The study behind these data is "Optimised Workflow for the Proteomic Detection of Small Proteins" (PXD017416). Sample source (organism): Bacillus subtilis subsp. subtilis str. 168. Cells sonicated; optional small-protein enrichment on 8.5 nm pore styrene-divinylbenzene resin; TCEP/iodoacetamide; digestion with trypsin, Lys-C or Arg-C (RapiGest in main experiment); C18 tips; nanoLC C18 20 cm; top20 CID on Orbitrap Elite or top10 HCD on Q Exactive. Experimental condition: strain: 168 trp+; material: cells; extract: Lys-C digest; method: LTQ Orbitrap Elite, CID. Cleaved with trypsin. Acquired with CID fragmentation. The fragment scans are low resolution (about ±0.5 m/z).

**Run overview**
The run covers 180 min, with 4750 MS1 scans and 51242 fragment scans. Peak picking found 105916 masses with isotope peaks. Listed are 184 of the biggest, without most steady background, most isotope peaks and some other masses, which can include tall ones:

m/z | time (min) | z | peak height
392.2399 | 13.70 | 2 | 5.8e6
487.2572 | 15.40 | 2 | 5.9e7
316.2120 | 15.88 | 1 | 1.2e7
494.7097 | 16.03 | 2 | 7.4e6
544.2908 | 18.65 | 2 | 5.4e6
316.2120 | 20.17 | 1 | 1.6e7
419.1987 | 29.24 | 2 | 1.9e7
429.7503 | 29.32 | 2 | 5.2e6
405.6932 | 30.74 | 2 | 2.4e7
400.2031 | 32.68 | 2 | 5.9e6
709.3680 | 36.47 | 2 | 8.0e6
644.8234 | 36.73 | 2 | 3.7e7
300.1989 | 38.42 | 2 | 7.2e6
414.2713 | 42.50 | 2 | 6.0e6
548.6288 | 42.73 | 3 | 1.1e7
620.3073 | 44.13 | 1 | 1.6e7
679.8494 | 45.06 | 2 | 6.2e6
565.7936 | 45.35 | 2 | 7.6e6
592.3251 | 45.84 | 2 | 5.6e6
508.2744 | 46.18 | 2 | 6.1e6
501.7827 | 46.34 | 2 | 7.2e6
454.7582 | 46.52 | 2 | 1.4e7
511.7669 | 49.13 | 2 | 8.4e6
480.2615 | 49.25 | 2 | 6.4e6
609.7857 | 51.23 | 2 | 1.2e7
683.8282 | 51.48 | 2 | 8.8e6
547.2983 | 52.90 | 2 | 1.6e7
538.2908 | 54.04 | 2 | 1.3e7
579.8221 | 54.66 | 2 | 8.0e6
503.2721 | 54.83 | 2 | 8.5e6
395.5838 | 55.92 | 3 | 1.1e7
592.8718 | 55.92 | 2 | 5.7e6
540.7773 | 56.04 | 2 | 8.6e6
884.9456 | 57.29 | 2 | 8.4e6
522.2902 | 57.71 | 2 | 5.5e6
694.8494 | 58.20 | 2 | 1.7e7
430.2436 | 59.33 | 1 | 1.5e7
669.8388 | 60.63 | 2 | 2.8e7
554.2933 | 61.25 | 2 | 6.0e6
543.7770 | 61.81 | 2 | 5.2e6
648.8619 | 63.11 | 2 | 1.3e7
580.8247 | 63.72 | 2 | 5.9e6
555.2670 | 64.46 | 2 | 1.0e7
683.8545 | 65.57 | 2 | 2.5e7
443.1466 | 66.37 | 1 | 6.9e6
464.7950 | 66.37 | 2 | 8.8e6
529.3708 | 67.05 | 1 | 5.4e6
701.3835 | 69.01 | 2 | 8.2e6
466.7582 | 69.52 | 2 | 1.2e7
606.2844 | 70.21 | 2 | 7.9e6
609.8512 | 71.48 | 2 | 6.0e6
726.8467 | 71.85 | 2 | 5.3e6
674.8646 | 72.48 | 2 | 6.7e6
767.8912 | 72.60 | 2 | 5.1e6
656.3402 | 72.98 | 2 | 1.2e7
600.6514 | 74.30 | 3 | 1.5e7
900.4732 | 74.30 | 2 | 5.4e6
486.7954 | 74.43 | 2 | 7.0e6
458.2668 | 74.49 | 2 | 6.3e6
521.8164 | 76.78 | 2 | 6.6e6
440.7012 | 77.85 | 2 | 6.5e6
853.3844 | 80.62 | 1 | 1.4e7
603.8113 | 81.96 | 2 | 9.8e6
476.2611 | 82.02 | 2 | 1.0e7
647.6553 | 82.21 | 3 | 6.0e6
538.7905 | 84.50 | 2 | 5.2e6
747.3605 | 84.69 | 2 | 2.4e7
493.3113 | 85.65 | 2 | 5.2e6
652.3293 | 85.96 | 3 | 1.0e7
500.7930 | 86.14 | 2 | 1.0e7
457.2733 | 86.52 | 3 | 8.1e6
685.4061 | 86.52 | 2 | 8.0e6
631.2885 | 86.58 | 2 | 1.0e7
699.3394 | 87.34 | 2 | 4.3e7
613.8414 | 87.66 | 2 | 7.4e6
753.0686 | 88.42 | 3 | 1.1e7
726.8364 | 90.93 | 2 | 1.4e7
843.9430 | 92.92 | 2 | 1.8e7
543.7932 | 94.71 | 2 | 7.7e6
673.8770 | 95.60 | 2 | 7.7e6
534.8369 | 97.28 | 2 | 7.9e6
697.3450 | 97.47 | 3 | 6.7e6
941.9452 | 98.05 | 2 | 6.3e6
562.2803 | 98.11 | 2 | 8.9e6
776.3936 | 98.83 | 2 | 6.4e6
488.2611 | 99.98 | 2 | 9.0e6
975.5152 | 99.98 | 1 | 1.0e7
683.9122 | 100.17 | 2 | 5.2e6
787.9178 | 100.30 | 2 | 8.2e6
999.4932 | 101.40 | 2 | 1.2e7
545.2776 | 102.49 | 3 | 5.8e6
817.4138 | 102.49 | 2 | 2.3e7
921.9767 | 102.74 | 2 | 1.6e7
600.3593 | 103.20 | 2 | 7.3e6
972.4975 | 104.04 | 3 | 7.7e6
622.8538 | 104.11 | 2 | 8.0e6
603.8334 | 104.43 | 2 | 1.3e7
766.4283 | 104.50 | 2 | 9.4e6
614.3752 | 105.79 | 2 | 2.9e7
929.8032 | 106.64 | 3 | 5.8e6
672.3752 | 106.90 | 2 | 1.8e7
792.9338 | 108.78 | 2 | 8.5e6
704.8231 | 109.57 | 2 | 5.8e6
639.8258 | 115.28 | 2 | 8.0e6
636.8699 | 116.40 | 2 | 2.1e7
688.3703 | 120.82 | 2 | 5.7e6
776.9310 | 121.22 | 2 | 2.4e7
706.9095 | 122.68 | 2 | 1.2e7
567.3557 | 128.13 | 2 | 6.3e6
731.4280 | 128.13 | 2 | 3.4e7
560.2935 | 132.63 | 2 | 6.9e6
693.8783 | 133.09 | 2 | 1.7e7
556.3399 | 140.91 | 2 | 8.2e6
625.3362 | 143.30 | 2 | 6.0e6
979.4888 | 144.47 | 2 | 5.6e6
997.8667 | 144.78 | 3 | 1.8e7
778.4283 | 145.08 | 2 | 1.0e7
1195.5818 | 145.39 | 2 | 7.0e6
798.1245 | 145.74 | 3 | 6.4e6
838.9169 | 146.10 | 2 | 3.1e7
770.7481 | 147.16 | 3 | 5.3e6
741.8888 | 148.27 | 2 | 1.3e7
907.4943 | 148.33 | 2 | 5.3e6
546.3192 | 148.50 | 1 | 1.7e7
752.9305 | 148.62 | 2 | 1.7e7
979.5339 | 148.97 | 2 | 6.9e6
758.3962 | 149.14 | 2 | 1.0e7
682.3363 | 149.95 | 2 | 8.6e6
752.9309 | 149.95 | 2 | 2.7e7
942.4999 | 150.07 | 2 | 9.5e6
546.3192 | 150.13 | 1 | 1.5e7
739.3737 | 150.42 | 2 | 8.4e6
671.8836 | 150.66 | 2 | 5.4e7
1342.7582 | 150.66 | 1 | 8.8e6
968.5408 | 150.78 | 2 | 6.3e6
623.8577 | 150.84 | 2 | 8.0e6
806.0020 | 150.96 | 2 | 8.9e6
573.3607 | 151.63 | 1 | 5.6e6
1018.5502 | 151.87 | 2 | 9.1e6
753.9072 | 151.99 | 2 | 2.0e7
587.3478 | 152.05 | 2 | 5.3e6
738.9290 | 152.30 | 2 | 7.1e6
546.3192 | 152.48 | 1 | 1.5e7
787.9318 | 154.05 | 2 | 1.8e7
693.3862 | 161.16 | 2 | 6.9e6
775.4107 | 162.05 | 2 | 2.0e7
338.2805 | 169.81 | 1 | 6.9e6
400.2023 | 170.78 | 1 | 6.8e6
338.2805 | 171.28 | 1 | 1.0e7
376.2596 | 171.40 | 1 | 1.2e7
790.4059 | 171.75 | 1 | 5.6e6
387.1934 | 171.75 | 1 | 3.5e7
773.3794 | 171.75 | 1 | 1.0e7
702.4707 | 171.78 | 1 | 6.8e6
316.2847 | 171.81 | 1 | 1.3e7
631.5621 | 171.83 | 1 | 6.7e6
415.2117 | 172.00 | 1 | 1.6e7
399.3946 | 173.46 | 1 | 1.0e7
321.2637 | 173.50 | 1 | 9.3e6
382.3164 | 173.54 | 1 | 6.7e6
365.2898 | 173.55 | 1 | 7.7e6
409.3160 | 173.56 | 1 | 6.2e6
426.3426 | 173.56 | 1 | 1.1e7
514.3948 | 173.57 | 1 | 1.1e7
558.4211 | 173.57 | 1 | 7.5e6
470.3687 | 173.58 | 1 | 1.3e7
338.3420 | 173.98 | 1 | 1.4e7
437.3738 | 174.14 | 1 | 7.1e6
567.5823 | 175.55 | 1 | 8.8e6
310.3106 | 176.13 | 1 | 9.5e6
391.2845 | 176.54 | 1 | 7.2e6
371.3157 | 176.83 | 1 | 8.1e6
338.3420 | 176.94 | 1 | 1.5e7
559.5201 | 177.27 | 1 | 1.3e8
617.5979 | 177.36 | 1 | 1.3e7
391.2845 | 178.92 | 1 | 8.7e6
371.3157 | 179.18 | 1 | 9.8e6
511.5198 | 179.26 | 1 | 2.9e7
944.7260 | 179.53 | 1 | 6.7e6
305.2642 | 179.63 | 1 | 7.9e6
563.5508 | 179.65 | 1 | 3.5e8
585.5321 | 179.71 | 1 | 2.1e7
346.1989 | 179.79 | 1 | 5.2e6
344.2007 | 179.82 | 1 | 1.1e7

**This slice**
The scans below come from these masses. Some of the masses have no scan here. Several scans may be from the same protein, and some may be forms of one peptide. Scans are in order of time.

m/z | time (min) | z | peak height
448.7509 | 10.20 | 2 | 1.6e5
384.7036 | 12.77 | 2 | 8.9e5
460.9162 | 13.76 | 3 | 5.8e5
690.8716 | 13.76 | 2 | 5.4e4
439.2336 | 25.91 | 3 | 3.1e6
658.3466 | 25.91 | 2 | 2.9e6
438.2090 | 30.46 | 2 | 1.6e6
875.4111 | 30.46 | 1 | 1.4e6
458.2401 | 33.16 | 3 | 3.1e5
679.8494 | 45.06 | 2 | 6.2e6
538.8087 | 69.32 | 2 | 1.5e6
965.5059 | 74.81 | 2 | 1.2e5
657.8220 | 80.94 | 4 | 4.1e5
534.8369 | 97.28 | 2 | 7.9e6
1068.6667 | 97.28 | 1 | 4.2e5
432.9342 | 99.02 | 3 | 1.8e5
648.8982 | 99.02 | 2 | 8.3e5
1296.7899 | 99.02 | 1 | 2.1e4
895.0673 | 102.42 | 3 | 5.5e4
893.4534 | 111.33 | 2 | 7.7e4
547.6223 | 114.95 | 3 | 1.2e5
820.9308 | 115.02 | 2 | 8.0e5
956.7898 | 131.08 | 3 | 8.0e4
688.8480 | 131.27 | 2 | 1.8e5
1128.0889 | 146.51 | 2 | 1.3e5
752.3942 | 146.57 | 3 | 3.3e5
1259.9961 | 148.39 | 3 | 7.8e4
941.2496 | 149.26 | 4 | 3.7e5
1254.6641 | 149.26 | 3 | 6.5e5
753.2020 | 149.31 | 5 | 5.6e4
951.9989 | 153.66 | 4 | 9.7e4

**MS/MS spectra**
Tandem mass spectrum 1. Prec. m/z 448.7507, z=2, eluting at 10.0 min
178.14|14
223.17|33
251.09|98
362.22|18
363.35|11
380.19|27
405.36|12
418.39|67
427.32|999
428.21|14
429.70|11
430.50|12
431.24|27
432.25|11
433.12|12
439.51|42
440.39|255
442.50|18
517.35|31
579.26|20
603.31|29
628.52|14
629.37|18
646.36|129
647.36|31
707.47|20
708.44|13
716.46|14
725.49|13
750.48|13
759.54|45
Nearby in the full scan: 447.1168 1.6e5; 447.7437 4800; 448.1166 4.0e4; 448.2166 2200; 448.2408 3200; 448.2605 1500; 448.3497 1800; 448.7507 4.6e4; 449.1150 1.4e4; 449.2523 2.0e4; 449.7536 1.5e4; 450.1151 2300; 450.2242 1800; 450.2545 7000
Peaks accounted for:
517.35 y5
646.36 y6
759.54 y7
251.09 b2
380.19 b3
579.26 b6
223.17 a2
647.36 y6 M+1
Ranking:
#1 HLEAGAK[Carbamyl]K (toss-up, 45%)
#2 HIEAGAK[Carbamyl]K (toss-up, 45%)
Mass alone cannot separate the I and L versions.

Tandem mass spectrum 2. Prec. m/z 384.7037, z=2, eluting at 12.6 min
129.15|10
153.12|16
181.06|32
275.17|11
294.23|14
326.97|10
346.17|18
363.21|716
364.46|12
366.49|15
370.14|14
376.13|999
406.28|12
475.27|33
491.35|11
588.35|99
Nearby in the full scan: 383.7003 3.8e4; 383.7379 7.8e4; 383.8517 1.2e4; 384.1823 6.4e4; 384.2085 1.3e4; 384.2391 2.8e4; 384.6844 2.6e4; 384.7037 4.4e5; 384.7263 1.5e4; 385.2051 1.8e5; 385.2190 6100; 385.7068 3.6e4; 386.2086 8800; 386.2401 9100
Peaks accounted for:
275.17 y3
475.27 y5
588.35 y6
181.06 b1
376.13 parent-H2O++
Ranking:
#1 [Carbamyl]-HLEAGAK (long shot, 35%)
#2 [Carbamyl]-HIEAGAK (long shot, 35%)
Mass alone cannot separate the I and L versions.

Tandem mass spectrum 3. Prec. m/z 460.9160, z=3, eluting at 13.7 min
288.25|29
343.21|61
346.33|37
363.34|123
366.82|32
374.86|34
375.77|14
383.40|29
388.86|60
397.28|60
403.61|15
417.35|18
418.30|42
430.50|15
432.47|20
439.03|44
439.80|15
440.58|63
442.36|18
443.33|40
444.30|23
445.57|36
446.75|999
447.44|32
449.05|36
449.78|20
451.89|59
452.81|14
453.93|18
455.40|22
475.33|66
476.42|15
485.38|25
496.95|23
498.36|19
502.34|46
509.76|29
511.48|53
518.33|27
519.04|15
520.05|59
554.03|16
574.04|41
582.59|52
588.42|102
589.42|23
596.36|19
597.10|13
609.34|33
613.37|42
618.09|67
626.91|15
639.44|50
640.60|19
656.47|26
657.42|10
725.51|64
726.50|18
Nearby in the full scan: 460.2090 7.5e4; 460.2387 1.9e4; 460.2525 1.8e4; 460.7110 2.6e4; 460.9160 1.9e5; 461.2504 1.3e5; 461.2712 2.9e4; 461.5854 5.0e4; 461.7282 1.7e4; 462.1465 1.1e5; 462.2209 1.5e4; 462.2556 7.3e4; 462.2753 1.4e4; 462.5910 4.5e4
Peaks accounted for:
346.33 y4
475.33 y5
588.42 y6
725.51 y7
363.34 y7++
343.21 b3
485.38 b5
656.47 b6
518.33 b9++
476.42 y5 M+1
589.42 y6 M+1
657.42 b6 M+1
726.50 y7 M+1
Ranking:
#1 RADAAK[Carbamyl]HLEAGAK (likely, 80%)
#2 [Carbamyl]-RADAAKHLEAGAK (long shot, 10%)
These differ only in where the modification sits.

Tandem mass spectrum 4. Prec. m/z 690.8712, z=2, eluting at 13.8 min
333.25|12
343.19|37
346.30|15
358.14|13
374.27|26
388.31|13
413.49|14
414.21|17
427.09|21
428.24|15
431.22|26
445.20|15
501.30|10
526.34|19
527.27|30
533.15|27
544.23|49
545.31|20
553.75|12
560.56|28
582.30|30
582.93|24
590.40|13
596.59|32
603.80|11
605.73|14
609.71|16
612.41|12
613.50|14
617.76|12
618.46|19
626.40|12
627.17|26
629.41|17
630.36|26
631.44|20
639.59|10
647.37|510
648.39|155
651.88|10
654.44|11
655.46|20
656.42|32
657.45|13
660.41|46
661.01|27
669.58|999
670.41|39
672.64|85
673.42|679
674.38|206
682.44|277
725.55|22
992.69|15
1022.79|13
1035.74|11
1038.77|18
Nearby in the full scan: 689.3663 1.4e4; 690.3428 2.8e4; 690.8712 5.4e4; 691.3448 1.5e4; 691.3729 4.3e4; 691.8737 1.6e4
Peaks accounted for:
725.55 y7
343.19 b3
656.42 b6
657.45 b6 M+1
Ranking:
#1 RADAAK[Carbamyl]HLEAGAK (long shot, 30%)

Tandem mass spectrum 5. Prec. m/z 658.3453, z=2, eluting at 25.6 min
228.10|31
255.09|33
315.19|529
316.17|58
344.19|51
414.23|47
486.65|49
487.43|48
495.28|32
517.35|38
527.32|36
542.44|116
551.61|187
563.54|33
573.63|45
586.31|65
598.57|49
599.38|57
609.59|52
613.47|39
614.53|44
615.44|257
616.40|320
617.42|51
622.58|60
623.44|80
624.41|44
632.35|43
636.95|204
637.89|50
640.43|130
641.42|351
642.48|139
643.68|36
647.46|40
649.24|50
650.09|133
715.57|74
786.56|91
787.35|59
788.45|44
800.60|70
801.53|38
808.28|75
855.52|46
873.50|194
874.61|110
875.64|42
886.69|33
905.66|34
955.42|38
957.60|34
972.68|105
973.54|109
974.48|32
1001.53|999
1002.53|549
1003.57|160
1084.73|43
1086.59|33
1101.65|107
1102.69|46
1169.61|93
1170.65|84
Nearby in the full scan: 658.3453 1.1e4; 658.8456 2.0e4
Peaks accounted for:
315.19 y3
586.31 y5
715.57 y6
786.56 y7
873.50 y8
972.68 y9
1101.65 y10
551.61 y10++
344.19 b3
886.69 b8
1001.53 b9
1169.61 b11
855.52 y8-H2O
542.44 y10-H2O++
973.54 a9
874.61 y8 M+1
1002.53 b9 M+1
1102.69 y10 M+1
1170.65 b11 M+1
Ranking:
#1 TIEVSAERDPAK (near certain, 99%)

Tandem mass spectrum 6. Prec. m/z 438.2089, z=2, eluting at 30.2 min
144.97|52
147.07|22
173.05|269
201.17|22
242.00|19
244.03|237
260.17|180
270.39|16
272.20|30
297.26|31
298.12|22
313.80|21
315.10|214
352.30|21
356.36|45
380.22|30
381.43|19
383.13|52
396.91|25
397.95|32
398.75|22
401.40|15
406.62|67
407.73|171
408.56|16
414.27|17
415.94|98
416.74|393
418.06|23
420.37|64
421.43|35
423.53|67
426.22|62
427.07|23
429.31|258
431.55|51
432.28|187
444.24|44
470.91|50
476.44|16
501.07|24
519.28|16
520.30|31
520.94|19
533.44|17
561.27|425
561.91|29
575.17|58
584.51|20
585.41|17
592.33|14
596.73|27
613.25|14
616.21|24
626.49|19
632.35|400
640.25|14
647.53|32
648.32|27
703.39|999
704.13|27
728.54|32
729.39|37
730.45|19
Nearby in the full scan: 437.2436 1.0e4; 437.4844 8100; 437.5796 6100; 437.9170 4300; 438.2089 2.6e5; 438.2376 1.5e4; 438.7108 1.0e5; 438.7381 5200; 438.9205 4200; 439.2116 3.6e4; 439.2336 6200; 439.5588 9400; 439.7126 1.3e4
Peaks accounted for:
147.07 y1
260.17 y2
432.28 y4
561.27 y5
632.35 y6
703.39 y7
173.05 b1
244.03 b2
315.10 b3
444.24 b4
616.21 b6
729.39 b7
426.22 b4-H2O
429.31 parent-H2O++
427.07 b4-H2O M+1
730.45 b7 M+1
Ranking:
#1 [Carbamyl]-EAAEGDLK (very likely, 90%)

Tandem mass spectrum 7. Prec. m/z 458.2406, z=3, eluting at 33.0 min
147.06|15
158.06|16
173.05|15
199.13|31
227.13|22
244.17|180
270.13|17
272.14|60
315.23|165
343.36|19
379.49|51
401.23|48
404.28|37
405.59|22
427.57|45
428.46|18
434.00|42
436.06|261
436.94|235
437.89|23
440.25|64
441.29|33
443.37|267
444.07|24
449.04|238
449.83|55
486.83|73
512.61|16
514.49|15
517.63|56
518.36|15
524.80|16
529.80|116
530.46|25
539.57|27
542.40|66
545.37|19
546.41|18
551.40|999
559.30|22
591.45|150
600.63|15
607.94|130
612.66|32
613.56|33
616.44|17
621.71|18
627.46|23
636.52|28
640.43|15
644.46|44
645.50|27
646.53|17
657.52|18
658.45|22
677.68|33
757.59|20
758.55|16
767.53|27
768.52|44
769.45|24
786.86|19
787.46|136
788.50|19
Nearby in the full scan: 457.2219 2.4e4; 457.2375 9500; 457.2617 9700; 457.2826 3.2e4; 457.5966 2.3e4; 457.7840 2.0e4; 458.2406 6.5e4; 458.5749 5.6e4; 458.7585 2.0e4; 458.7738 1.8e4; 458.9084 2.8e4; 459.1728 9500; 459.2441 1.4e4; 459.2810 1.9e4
Relative to scan 5, the neutral mass is about 57.02 Da heavier. Recurring here: scan 5's y3 and y10++. Shifted by that mass: that scan's b3 to 401.23.
Peaks accounted for:
315.23 y3
486.83 y9++
551.40 y10++
607.94 y11++
272.14 b2
401.23 b3
658.45 b6
787.46 b7
529.80 b9++
244.17 a2
788.50 b7 M+1
Ranking:
#1 [Carbamidomethyl]-TIEVSAERDPAK (likely, 70%)

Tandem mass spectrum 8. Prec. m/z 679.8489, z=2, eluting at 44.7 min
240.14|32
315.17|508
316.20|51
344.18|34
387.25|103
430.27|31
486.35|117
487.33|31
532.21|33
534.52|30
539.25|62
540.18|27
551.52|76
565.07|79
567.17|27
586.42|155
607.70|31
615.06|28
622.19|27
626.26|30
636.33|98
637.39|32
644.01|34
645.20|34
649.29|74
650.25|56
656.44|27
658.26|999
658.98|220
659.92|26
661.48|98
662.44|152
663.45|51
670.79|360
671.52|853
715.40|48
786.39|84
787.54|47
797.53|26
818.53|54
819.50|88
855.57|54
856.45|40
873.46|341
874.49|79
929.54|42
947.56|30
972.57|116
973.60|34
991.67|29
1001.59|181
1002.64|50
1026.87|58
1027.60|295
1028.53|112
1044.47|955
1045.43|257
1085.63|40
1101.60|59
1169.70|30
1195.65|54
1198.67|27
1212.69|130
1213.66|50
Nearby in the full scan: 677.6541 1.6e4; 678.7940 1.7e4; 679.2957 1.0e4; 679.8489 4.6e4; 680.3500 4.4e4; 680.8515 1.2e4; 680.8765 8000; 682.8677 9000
Compared with scan 5, the neutral mass is about 43.01 Da heavier. Recurring here: that scan's y3, y5, y6, y7, y8, y9, y10 and y10++. Shifted by that mass: that scan's b3 to 387.25, b8 to 929.54, b9 to 1044.47, b11 to 1212.69.
Peaks accounted for:
315.17 y3
430.27 y4
586.42 y5
715.40 y6
786.39 y7
873.46 y8
972.57 y9
1101.60 y10
551.52 y10++
387.25 b3
486.35 b4
929.54 b8
1044.47 b9
1212.69 b11
855.57 y8-H2O
240.14 b2-H2O
626.26 b6-H2O
1027.60 b9-NH3
1195.65 b11-NH3
670.79 parent-H2O++
487.33 b4 M+1
787.54 y7 M+1
874.49 y8 M+1
973.60 y9 M+1
1028.53 b9-NH3 M+1
1045.43 b9 M+1
1213.66 b11 M+1
Ranking:
#1 [Carbamyl]-TIEVSAERDPAK (very likely, 90%)

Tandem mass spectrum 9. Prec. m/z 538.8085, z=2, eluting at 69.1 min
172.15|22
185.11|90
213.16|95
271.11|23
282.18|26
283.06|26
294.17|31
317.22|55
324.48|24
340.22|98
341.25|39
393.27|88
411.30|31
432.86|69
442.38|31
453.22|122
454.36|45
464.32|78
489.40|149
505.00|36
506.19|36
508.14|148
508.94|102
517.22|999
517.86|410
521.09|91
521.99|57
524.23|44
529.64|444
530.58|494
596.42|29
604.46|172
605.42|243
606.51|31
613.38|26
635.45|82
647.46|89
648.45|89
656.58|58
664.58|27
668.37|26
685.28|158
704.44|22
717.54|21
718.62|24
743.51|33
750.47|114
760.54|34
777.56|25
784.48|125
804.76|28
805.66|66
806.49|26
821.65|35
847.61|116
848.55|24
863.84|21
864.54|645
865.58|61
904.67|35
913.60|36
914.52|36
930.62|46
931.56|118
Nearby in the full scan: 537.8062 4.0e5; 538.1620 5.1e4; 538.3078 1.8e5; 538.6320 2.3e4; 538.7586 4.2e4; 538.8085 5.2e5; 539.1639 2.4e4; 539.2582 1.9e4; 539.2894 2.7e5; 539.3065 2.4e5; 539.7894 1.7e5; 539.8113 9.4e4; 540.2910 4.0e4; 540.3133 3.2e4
Peaks accounted for:
317.22 y3
464.32 y4
635.45 y5
750.47 y6
864.54 y7
432.86 y7++
489.40 y8++
213.16 b2
442.38 b4
613.38 b5
760.54 b6
930.62 b8
596.42 b5-NH3
743.51 b6-NH3
913.60 b8-NH3
185.11 a2
529.64 parent-H2O++
865.58 y7 M+1
Ranking:
#1 VLNDK[Carbamyl]FGIK (very likely, 90%)

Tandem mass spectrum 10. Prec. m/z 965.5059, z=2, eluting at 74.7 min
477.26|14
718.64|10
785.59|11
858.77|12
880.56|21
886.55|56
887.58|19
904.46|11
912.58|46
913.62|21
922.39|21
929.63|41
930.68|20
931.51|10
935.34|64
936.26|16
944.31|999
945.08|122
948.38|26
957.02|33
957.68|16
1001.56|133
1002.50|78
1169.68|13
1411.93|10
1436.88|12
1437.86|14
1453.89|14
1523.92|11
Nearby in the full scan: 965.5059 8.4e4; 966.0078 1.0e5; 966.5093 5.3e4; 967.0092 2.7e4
Peaks accounted for: -
Ranking: not identified

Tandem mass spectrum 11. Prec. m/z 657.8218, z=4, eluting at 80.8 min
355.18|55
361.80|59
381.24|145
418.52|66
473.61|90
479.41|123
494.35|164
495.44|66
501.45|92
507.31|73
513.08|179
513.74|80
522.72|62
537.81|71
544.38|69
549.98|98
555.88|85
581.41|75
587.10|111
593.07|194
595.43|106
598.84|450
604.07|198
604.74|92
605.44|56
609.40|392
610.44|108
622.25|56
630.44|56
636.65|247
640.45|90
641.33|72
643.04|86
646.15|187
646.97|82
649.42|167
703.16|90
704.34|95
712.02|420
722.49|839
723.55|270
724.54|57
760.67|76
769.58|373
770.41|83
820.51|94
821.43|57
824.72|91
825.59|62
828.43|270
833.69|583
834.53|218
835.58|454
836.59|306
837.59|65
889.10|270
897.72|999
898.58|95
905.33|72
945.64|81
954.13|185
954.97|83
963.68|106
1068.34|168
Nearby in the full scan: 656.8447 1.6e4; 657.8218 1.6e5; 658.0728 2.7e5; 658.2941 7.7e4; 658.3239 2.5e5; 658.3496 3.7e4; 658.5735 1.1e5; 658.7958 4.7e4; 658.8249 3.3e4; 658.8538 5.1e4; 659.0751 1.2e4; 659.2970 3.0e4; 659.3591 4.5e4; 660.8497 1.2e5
Peaks accounted for:
381.24 y3
494.35 y4
609.40 y5
722.49 y6
835.58 y7
418.52 y7++
963.68 y8
820.51 b7
479.41 b8++
769.58 b13++
833.69 b14++
897.72 b15++
598.84 b15+++
954.13 b16++
1068.34 b18++
604.07 y10++ or y15+++
704.34 b6-NH3 or y18+++
495.44 y4 M+1
610.44 y5 M+1
723.55 y6 M+1
821.43 b7 M+1
Ranking:
#1 [Carbamyl]-RGMMTTVHSYTNDQQILDLPHK (toss-up, 60%)

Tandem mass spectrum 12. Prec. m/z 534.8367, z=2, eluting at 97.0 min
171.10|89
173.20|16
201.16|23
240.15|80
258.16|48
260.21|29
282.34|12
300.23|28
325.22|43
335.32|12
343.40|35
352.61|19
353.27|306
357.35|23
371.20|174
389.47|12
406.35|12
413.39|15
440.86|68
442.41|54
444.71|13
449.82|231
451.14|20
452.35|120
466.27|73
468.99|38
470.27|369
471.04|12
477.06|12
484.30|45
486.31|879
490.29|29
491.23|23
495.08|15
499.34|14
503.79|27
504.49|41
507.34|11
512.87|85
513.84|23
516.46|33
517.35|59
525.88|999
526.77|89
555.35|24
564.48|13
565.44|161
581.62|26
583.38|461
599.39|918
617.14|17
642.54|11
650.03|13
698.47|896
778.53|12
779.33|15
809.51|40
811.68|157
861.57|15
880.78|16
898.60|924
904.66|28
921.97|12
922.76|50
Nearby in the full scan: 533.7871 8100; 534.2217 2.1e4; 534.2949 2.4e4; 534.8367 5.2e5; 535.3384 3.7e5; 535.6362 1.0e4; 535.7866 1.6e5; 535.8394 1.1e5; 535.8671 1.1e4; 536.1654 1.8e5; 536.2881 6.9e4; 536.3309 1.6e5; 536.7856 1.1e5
Peaks accounted for:
260.21 y2
486.31 y4
599.39 y5
300.23 y5++
698.47 y6
811.68 y7
898.60 y8
449.82 y8++
171.10 b2
258.16 b3
371.20 b4
470.27 b5
583.38 b6
809.51 b8
240.15 b3-H2O
353.27 b4-H2O
452.35 b5-H2O
565.44 b6-H2O
904.66 b9-H2O
343.40 a4
442.41 a5
555.35 a6
525.88 parent-H2O++
Ranking:
#1 AVSLVLPELK (near certain, 99%)

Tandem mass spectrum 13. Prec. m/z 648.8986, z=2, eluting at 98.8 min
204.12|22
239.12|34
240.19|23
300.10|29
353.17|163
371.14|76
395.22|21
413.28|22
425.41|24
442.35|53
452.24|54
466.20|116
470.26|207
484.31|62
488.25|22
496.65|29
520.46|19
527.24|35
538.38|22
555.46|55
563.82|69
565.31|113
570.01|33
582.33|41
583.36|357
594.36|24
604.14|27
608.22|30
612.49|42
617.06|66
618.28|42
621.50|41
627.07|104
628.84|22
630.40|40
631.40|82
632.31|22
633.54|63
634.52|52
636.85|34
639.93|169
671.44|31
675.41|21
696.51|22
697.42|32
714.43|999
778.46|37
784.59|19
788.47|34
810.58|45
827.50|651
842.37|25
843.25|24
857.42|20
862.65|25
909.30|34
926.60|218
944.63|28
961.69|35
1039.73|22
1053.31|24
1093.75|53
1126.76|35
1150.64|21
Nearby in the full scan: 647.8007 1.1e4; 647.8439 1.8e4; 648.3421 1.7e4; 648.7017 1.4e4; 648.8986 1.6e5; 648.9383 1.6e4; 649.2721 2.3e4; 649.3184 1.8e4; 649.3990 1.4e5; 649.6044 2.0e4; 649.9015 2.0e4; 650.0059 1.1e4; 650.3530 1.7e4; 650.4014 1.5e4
Against scan 12, the neutral mass is about 228.12 Da heavier. Shared peaks include scan 12's b4, b5 and b6. Moved by the same mass: scan 12's y2 to 488.25 (y4 here), y4 to 714.43 (y6 here), y5 to 827.50 (y7 here), y6 to 926.60 (y8 here), y7 to 1039.73 (y9 here).
Peaks accounted for:
204.12 y2
488.25 y4
714.43 y6
827.50 y7
926.60 y8
1039.73 y9
1126.76 y10
563.82 y10++
371.14 b4
470.26 b5
583.36 b6
1093.75 b10
1150.64 b11
697.42 y6-NH3
353.17 b4-H2O
452.24 b5-H2O
565.31 b6-H2O
442.35 a5
639.93 parent-H2O++
Ranking:
#1 AVSLVLPELK[Carbamyl]GK (very likely, 90%)

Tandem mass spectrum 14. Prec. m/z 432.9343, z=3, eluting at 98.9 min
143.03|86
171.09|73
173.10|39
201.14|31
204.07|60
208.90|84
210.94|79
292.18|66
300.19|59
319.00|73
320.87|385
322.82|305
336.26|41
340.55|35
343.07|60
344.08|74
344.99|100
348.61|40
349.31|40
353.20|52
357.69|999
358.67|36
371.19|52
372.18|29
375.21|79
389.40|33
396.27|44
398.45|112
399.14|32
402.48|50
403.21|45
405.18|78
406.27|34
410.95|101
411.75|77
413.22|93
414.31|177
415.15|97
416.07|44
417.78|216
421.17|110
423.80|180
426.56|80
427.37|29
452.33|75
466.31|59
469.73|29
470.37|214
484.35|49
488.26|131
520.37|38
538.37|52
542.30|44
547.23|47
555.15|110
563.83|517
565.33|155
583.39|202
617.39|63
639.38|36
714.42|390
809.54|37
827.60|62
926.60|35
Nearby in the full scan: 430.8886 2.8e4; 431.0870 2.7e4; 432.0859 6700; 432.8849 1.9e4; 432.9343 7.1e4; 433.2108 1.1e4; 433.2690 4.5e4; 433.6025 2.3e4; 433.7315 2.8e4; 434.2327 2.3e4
The same neutral mass as scan 13, at another charge and at about the same time. The peaks in common include scan 13's b5, b6, y2, y4, y6, y7, y8 and y10++.
Peaks accounted for:
204.07 y2
375.21 y3
488.26 y4
617.39 y5
714.42 y6
357.69 y6++
827.60 y7
414.31 y7++
926.60 y8
520.37 y9++
563.83 y10++
171.09 b2
371.19 b4
470.37 b5
583.39 b6
292.18 b6++
353.20 b4-H2O
452.33 b5-H2O
565.33 b6-H2O
143.03 a2
Ranking:
#1 AVSLVLPELK[Carbamyl]GK (very likely, 90%)

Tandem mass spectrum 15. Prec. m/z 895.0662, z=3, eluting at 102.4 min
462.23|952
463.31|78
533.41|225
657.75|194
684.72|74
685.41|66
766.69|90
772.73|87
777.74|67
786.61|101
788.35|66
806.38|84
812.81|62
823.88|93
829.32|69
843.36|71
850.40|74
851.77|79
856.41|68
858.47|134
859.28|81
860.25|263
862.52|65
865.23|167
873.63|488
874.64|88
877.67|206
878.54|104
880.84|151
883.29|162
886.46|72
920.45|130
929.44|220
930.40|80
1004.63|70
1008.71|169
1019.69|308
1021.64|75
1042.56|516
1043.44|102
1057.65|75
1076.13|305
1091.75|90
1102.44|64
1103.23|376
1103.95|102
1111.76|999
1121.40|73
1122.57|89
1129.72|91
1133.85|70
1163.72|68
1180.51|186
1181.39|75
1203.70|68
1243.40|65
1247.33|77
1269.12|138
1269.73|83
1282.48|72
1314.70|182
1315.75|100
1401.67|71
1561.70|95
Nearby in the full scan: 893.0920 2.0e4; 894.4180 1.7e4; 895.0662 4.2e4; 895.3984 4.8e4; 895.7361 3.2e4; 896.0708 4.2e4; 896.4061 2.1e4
Peaks accounted for:
462.23 y4
533.41 y5
806.38 y7
920.45 y8
1021.64 y9
1122.57 y10
685.41 y12++
929.44 b8
1042.56 b9
1314.70 b12
657.75 b12++
1401.67 b13
1561.70 b14
1019.69 b18++
1076.13 b19++
1111.76 b20++
1269.12 b23++
1004.63 y9-NH3
873.63 b16-H2O++
463.31 y4 M+1
930.40 b8 M+1
1043.44 b9 M+1
1315.75 b12 M+1
Ranking:
#1 [Carbamyl]-YDAANHDVISNASC[Carbamidomethyl]TTNC[Carbamidomethyl]LAPFAK (likely, 80%)

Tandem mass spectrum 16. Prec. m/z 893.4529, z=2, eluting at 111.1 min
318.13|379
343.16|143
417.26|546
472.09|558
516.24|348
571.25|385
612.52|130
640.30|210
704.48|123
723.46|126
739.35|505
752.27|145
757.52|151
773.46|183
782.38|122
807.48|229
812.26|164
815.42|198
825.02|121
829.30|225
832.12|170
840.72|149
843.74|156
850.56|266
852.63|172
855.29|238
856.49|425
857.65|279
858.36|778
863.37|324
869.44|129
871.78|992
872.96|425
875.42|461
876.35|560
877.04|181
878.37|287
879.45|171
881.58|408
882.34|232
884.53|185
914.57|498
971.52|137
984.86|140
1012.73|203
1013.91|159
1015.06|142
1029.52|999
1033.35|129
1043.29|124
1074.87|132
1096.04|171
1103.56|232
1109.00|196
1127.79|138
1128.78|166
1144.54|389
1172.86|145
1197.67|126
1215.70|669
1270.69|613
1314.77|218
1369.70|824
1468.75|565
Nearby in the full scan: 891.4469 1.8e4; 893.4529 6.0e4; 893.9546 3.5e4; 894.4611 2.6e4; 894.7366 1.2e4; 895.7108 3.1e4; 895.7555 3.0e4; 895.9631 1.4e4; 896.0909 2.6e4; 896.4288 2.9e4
Peaks accounted for:
318.13 y3
417.26 y4
516.24 y5
914.57 y9
1029.52 y10
1215.70 y12
1314.77 y13
815.42 y16++
343.16 b3
472.09 b4
571.25 b5
757.52 b7
1270.69 b12
1369.70 b13
1468.75 b14
1197.67 y12-H2O
640.30 b6-H2O
739.35 b7-H2O
884.53 parent-H2O++
Ranking:
#1 [Carbamyl]-LDAEVSVDGNNLVVNGK (very likely, 90%)

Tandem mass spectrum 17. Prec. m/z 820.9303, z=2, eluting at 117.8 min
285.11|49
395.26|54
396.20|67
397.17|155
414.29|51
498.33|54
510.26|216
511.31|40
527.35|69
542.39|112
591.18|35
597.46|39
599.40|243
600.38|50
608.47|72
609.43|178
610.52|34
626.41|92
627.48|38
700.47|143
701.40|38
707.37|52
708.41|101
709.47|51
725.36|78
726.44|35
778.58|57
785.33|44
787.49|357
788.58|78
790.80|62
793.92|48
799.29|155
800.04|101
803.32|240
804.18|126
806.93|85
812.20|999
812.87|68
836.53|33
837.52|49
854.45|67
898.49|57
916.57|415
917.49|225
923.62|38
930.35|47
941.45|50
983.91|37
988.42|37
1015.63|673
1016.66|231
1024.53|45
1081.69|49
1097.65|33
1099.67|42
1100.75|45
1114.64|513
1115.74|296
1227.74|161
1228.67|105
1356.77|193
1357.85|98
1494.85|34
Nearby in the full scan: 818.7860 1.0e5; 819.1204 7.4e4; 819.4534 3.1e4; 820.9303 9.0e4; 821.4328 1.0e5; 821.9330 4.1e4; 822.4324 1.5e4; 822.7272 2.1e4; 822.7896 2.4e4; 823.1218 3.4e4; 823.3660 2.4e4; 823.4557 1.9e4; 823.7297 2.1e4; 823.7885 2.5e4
Peaks accounted for:
395.26 y3
542.39 y4
599.40 y5
700.47 y6
787.49 y7
916.57 y8
1015.63 y9
1114.64 y10
1227.74 y11
1356.77 y12
285.11 b3
414.29 b4
527.35 b5
626.41 b6
725.36 b7
854.45 b8
941.45 b9
1099.67 b11
898.49 y8-H2O
1097.65 y10-NH3
396.20 b4-H2O
397.17 b4-NH3
510.26 b5-NH3
608.47 b6-H2O
609.43 b6-NH3
708.41 b7-NH3
836.53 b8-H2O
837.52 b8-NH3
923.62 b9-H2O
1024.53 b10-H2O
1081.69 b11-H2O
812.20 parent-H2O++
511.31 b5-NH3 M+1
600.38 y5 M+1
610.52 b6-NH3 M+1
627.48 b6 M+1
701.40 y6 M+1
709.47 b7-NH3 M+1
726.44 b7 M+1
788.58 y7 M+1
917.49 y8 M+1
1016.66 y9 M+1
1115.74 y10 M+1
1357.85 y12 M+1
Ranking:
#1 QGVEIVVESTGFFTK (near certain, 99%)

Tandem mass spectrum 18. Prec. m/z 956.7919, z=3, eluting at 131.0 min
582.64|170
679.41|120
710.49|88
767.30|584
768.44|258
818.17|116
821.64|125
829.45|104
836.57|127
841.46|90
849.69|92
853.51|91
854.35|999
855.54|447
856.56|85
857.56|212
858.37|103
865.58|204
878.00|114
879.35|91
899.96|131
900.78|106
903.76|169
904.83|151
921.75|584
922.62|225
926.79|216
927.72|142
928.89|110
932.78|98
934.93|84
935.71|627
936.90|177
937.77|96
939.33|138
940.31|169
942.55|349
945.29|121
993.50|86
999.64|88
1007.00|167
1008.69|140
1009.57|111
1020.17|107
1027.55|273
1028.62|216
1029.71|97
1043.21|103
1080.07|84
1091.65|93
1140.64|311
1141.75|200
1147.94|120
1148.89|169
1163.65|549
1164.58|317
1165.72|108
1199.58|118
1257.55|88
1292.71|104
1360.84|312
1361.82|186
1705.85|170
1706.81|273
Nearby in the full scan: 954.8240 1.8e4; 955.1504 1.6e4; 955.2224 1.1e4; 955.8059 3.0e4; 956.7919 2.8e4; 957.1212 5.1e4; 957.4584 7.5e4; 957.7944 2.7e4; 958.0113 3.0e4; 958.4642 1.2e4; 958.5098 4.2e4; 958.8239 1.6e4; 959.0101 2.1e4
Peaks accounted for:
710.49 y6
767.30 y7
854.35 y8
1163.65 y11
1292.71 y12
836.57 y15++
921.75 y17++
1148.89 y21++
857.56 b8
1027.55 b10
1140.64 b11
1360.84 b13
1705.85 b16
853.51 b16++
1080.07 b21++
829.45 a8
768.44 y7 M+1
855.54 y8 M+1
858.37 b8 M+1
1028.62 b10 M+1
1141.75 b11 M+1
1164.58 y11 M+1
Ranking:
#1 EAAEGDLK[Carbamyl]GILGYSEEPLVSGDYNGNK (likely, 80%)
#2 [Carbamyl]-EAAEGDLKGILGYSEEPLVSGDYNGNK (long shot, 10%)
These differ only in where the modification sits.

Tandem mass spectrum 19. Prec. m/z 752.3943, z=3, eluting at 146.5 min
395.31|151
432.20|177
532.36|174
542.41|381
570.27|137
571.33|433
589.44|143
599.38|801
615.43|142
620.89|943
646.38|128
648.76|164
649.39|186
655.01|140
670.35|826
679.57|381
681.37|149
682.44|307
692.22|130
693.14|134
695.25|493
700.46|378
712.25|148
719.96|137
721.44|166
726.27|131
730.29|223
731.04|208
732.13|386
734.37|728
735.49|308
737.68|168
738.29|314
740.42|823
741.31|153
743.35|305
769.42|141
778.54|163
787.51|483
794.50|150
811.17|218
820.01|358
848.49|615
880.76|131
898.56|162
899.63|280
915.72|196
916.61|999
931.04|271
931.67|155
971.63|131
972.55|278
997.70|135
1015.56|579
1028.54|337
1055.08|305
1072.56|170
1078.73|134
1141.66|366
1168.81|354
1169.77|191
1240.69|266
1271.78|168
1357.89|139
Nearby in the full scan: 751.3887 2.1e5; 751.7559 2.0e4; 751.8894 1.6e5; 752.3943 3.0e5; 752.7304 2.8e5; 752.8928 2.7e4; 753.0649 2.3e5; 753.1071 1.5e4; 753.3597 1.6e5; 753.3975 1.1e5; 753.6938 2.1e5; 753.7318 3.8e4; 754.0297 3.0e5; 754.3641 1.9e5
Compared with scan 17, the neutral mass is about 614.32 Da heavier. Shared peaks include scan 17's y3, y4, y5, y6, y7, y8 and y9. Shifted by that mass: that scan's b3 to 899.63 (b8 here), b4 to 1028.54 (b9 here), b5 to 1141.66 (b10 here), b6 to 1240.69 (b11 here).
Peaks accounted for:
395.31 y3
542.41 y4
599.38 y5
700.46 y6
787.51 y7
916.61 y8
1015.56 y9
615.43 b5
743.35 b6
899.63 b8
1028.54 b9
1141.66 b10
571.33 b10++
1240.69 b11
620.89 b11++
670.35 b12++
778.54 b14++
931.04 b17++
1055.08 b19++
898.56 y8-H2O
820.01 b15-H2O++
848.49 b16-H2O++
769.42 y7-H2O or b14-H2O++
997.70 y18-H2O++ or y9-H2O
Ranking:
#1 [Carbamyl]-LSWGKQGVEIVVESTGFFTK (toss-up, 50%)
#2 LSWGK[Carbamyl]QGVEIVVESTGFFTK (long shot, 35%)
These differ only in where the modification sits.

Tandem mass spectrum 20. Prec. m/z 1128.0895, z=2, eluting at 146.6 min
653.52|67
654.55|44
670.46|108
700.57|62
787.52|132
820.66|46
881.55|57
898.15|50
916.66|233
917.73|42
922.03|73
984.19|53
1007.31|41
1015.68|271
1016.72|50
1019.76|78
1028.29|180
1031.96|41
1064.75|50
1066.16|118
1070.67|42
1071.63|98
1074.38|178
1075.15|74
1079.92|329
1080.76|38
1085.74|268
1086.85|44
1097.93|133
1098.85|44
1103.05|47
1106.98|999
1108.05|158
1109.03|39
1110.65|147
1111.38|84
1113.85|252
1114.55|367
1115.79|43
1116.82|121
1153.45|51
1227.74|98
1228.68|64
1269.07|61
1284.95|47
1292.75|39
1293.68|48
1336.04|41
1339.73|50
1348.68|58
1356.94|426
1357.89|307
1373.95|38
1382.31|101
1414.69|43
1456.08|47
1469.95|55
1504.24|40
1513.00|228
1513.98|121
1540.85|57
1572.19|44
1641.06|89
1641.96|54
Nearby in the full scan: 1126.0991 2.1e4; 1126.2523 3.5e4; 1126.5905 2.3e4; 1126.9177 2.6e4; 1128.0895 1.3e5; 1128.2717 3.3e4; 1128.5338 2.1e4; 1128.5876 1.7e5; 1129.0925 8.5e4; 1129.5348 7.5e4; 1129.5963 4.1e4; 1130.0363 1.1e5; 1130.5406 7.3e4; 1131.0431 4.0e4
Compared with scan 17, the neutral mass is about 614.32 Da heavier. Recurring here: that scan's y6, y7, y8, y9, y10, y11 and y12.
Peaks accounted for:
700.57 y6
787.52 y7
916.66 y8
1015.68 y9
1114.55 y10
1227.74 y11
1356.94 y12
1456.08 y13
1513.00 y14
1641.06 y15
881.55 b8-H2O
1113.85 a10
917.73 y8 M+1
1016.72 y9 M+1
1228.68 y11 M+1
1357.89 y12 M+1
1513.98 y14 M+1
1641.96 y15 M+1
Ranking:
#1 [Carbamyl]-LSWGKQGVEIVVESTGFFTK (likely, 70%)
#2 LSWGK[Carbamyl]QGVEIVVESTGFFTK (long shot, 15%)
These differ only in where the modification sits.

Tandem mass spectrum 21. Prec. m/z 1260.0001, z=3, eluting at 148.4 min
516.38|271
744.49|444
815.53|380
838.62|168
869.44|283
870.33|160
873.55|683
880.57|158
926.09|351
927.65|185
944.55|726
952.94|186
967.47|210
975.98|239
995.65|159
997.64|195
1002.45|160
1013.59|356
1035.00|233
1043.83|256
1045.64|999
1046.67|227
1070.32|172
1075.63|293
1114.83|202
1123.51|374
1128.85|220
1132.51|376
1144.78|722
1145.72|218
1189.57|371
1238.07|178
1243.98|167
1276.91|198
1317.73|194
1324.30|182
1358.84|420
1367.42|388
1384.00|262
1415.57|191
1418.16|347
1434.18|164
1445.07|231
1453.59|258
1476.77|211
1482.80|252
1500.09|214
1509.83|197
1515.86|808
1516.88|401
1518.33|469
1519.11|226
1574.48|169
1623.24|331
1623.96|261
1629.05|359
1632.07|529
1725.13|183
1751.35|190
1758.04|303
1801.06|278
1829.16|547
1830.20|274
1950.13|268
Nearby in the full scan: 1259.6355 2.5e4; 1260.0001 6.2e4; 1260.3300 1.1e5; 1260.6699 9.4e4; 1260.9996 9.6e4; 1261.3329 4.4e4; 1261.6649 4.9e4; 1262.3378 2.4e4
Peaks accounted for:
516.38 y5
744.49 y7
873.55 y8
944.55 y9
1045.64 y10
1144.78 y11
1515.86 y14
1629.05 y15
1758.04 y16
1829.16 y17
1434.18 y27++
815.53 b8
1013.59 b10
869.44 b17++
926.09 b18++
1950.13 b19
975.98 b19++
1075.63 b21++
1132.51 b22++
1189.57 b23++
1317.73 b25++
1367.42 b26++
1418.16 b27++
1453.59 b28++
1632.07 b31++
927.65 y9-NH3
995.65 b10-H2O
1046.67 y10 M+1
1145.72 y11 M+1
1516.88 y14 M+1
1830.20 y17 M+1
Ranking:
#1 LNGGAM[Oxidation]RVPTPNVSLVDLVAELNQEVTAEEVNAALK (very likely, 90%)

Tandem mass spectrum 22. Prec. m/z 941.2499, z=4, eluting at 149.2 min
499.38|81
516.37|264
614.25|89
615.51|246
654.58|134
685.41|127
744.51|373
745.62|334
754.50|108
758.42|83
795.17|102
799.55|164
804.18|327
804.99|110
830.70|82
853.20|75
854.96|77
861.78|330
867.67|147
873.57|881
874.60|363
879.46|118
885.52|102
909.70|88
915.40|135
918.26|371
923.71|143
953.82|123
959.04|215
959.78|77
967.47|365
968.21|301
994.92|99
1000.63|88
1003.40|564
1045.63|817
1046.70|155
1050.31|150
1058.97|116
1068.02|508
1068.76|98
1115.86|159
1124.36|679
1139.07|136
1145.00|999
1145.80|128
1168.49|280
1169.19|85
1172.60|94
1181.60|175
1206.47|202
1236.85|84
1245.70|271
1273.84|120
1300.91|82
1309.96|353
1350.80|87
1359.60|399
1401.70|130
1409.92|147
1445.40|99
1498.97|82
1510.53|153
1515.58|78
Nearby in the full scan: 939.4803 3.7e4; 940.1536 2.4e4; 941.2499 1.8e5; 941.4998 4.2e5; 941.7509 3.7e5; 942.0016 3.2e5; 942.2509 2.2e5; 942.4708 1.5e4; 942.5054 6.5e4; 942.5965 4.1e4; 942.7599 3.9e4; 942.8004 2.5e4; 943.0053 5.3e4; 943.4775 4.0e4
Against scan 21, this peptide measures about 16.01 Da lighter. The peaks in common include that scan's y5, y7, y8 and y10. Shifted by that mass, divided by the ion's charge: that scan's b8 to 799.55, b17++ to 861.78, b18++ to 918.26, b21++ to 1068.02, b22++ to 1124.36.
Peaks accounted for:
516.37 y5
615.51 y6
744.51 y7
873.57 y8
1045.63 y10
1273.84 y12
1401.70 y13
799.55 b8
654.58 b13++
754.50 b15++
804.18 b16++
861.78 b17++
918.26 b18++
967.47 b19++
1003.40 b20++
1068.02 b21++
1124.36 b22++
1309.96 b25++
1359.60 b26++
1409.92 b27++
1445.40 b28++
1300.91 b25-H2O++
499.38 y5-NH3 or b10++
879.46 b9-NH3 or y16++
874.60 y8 M+1
1046.70 y10 M+1
Ranking:
#1 LNGGAMRVPTPNVSLVDLVAELNQEVTAEEVNAALK (near certain, 99%)

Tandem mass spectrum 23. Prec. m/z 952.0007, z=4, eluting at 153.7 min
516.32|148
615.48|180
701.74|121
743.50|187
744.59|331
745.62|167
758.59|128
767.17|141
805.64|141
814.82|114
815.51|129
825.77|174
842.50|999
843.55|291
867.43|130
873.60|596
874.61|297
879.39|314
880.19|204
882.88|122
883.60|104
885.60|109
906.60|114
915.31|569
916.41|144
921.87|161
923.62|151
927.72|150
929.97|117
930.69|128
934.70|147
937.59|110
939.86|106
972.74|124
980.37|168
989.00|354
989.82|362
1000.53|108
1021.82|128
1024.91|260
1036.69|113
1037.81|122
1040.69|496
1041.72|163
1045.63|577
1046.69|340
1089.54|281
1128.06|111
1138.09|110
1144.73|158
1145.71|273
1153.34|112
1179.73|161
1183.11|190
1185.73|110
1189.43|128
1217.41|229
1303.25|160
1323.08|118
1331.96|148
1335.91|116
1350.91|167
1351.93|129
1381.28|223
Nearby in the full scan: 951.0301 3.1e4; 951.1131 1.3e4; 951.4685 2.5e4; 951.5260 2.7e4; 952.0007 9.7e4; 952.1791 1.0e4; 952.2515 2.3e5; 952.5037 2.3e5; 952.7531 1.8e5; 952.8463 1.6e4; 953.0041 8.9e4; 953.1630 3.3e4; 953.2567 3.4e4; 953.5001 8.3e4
Compared with scan 22, the neutral mass is about 43.00 Da heavier. Shared peaks include scan 22's y5, y6, y7, y8 and y10. Moved by the same mass, divided by the ion's charge: that scan's b8 to 842.50, b16++ to 825.77, b18++ to 939.86, b19++ to 989.00, b20++ to 1024.91.
Peaks accounted for:
516.32 y5
615.48 y6
744.59 y7
873.60 y8
1045.63 y10
1144.73 y11
758.59 y14++
915.31 y17++
743.50 b7
842.50 b8
1040.69 b10
1350.91 b13
825.77 b16++
939.86 b18++
989.00 b19++
1024.91 b20++
1089.54 b21++
1145.71 b22++
745.62 y7 M+1
843.55 b8 M+1
874.61 y8 M+1
1041.72 b10 M+1
1046.69 y10 M+1
1351.93 b13 M+1
Ranking:
#1 [Carbamyl]-LNGGAMRVPTPNVSLVDLVAELNQEVTAEEVNAALK (likely, 65%)

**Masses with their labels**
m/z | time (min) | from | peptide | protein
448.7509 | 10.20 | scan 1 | HLEAGAK[Carbamyl]K (I or L uncertain) | gapA (or a close relative)
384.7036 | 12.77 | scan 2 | [Carbamyl]-HLEAGAK (only a guess) | gapA (or a close relative), if the peptide is right
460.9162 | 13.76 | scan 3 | RADAAK[Carbamyl]HLEAGAK (site uncertain) | gapA
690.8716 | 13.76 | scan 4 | RADAAK[Carbamyl]HLEAGAK (only a guess) | gapA, if the peptide is right
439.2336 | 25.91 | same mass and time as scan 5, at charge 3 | TIEVSAERDPAK | gapA
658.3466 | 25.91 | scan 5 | TIEVSAERDPAK | gapA
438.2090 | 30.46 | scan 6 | [Carbamyl]-EAAEGDLK | gapA
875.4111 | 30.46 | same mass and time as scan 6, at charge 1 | [Carbamyl]-EAAEGDLK | gapA
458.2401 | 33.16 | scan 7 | [Carbamidomethyl]-TIEVSAERDPAK (uncertain) | gapA, if the peptide is right
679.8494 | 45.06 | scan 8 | [Carbamyl]-TIEVSAERDPAK | gapA
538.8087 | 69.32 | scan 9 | VLNDK[Carbamyl]FGIK | gapA
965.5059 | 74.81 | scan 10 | no label | -
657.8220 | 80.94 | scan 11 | [Carbamyl]-RGMMTTVHSYTNDQQILDLPHK (uncertain) | gapA, if the peptide is right
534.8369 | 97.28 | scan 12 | AVSLVLPELK | gapA
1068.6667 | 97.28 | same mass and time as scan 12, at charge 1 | AVSLVLPELK | gapA
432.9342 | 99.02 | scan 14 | AVSLVLPELK[Carbamyl]GK | gapA
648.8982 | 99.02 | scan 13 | AVSLVLPELK[Carbamyl]GK | gapA
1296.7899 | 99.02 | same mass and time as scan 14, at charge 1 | AVSLVLPELK[Carbamyl]GK | gapA
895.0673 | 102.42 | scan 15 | [Carbamyl]-YDAANHDVISNASC[Carbamidomethyl]TTNC[Carbamidomethyl]LAPFAK (uncertain) | gapA, if the peptide is right
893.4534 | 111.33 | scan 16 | [Carbamyl]-LDAEVSVDGNNLVVNGK | gapA
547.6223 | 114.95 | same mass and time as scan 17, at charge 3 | QGVEIVVESTGFFTK | gapA
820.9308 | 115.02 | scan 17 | QGVEIVVESTGFFTK | gapA
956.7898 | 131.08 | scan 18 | EAAEGDLK[Carbamyl]GILGYSEEPLVSGDYNGNK (site uncertain) | gapA
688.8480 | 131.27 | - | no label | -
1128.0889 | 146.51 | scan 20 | [Carbamyl]-LSWGKQGVEIVVESTGFFTK (site uncertain) | gapA
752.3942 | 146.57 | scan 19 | [Carbamyl]-LSWGKQGVEIVVESTGFFTK (site uncertain) | gapA
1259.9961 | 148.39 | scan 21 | LNGGAM[Oxidation]RVPTPNVSLVDLVAELNQEVTAEEVNAALK | gapA
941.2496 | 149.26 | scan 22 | LNGGAMRVPTPNVSLVDLVAELNQEVTAEEVNAALK | gapA
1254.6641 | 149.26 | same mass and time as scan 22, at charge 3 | LNGGAMRVPTPNVSLVDLVAELNQEVTAEEVNAALK | gapA
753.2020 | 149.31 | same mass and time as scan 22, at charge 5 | LNGGAMRVPTPNVSLVDLVAELNQEVTAEEVNAALK | gapA
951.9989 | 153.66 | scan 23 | [Carbamyl]-LNGGAMRVPTPNVSLVDLVAELNQEVTAEEVNAALK (uncertain) | gapA, if the peptide is right

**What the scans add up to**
- Scans 1, 3, 5, 6, 8, 9, 12, 13, 14, 16, 17, 18, 19, 20, 21 and 22: 12 peptides of Glyceraldehyde-3-phosphate dehydrogenase 1 (gapA, P09124). These scans cover residues 54-116, 163-171 and 215-289 of its 335 residues. 1 of the peptides could also come from a close relative. Scans 2, 4, 7, 11, 15 and 23 may belong here too.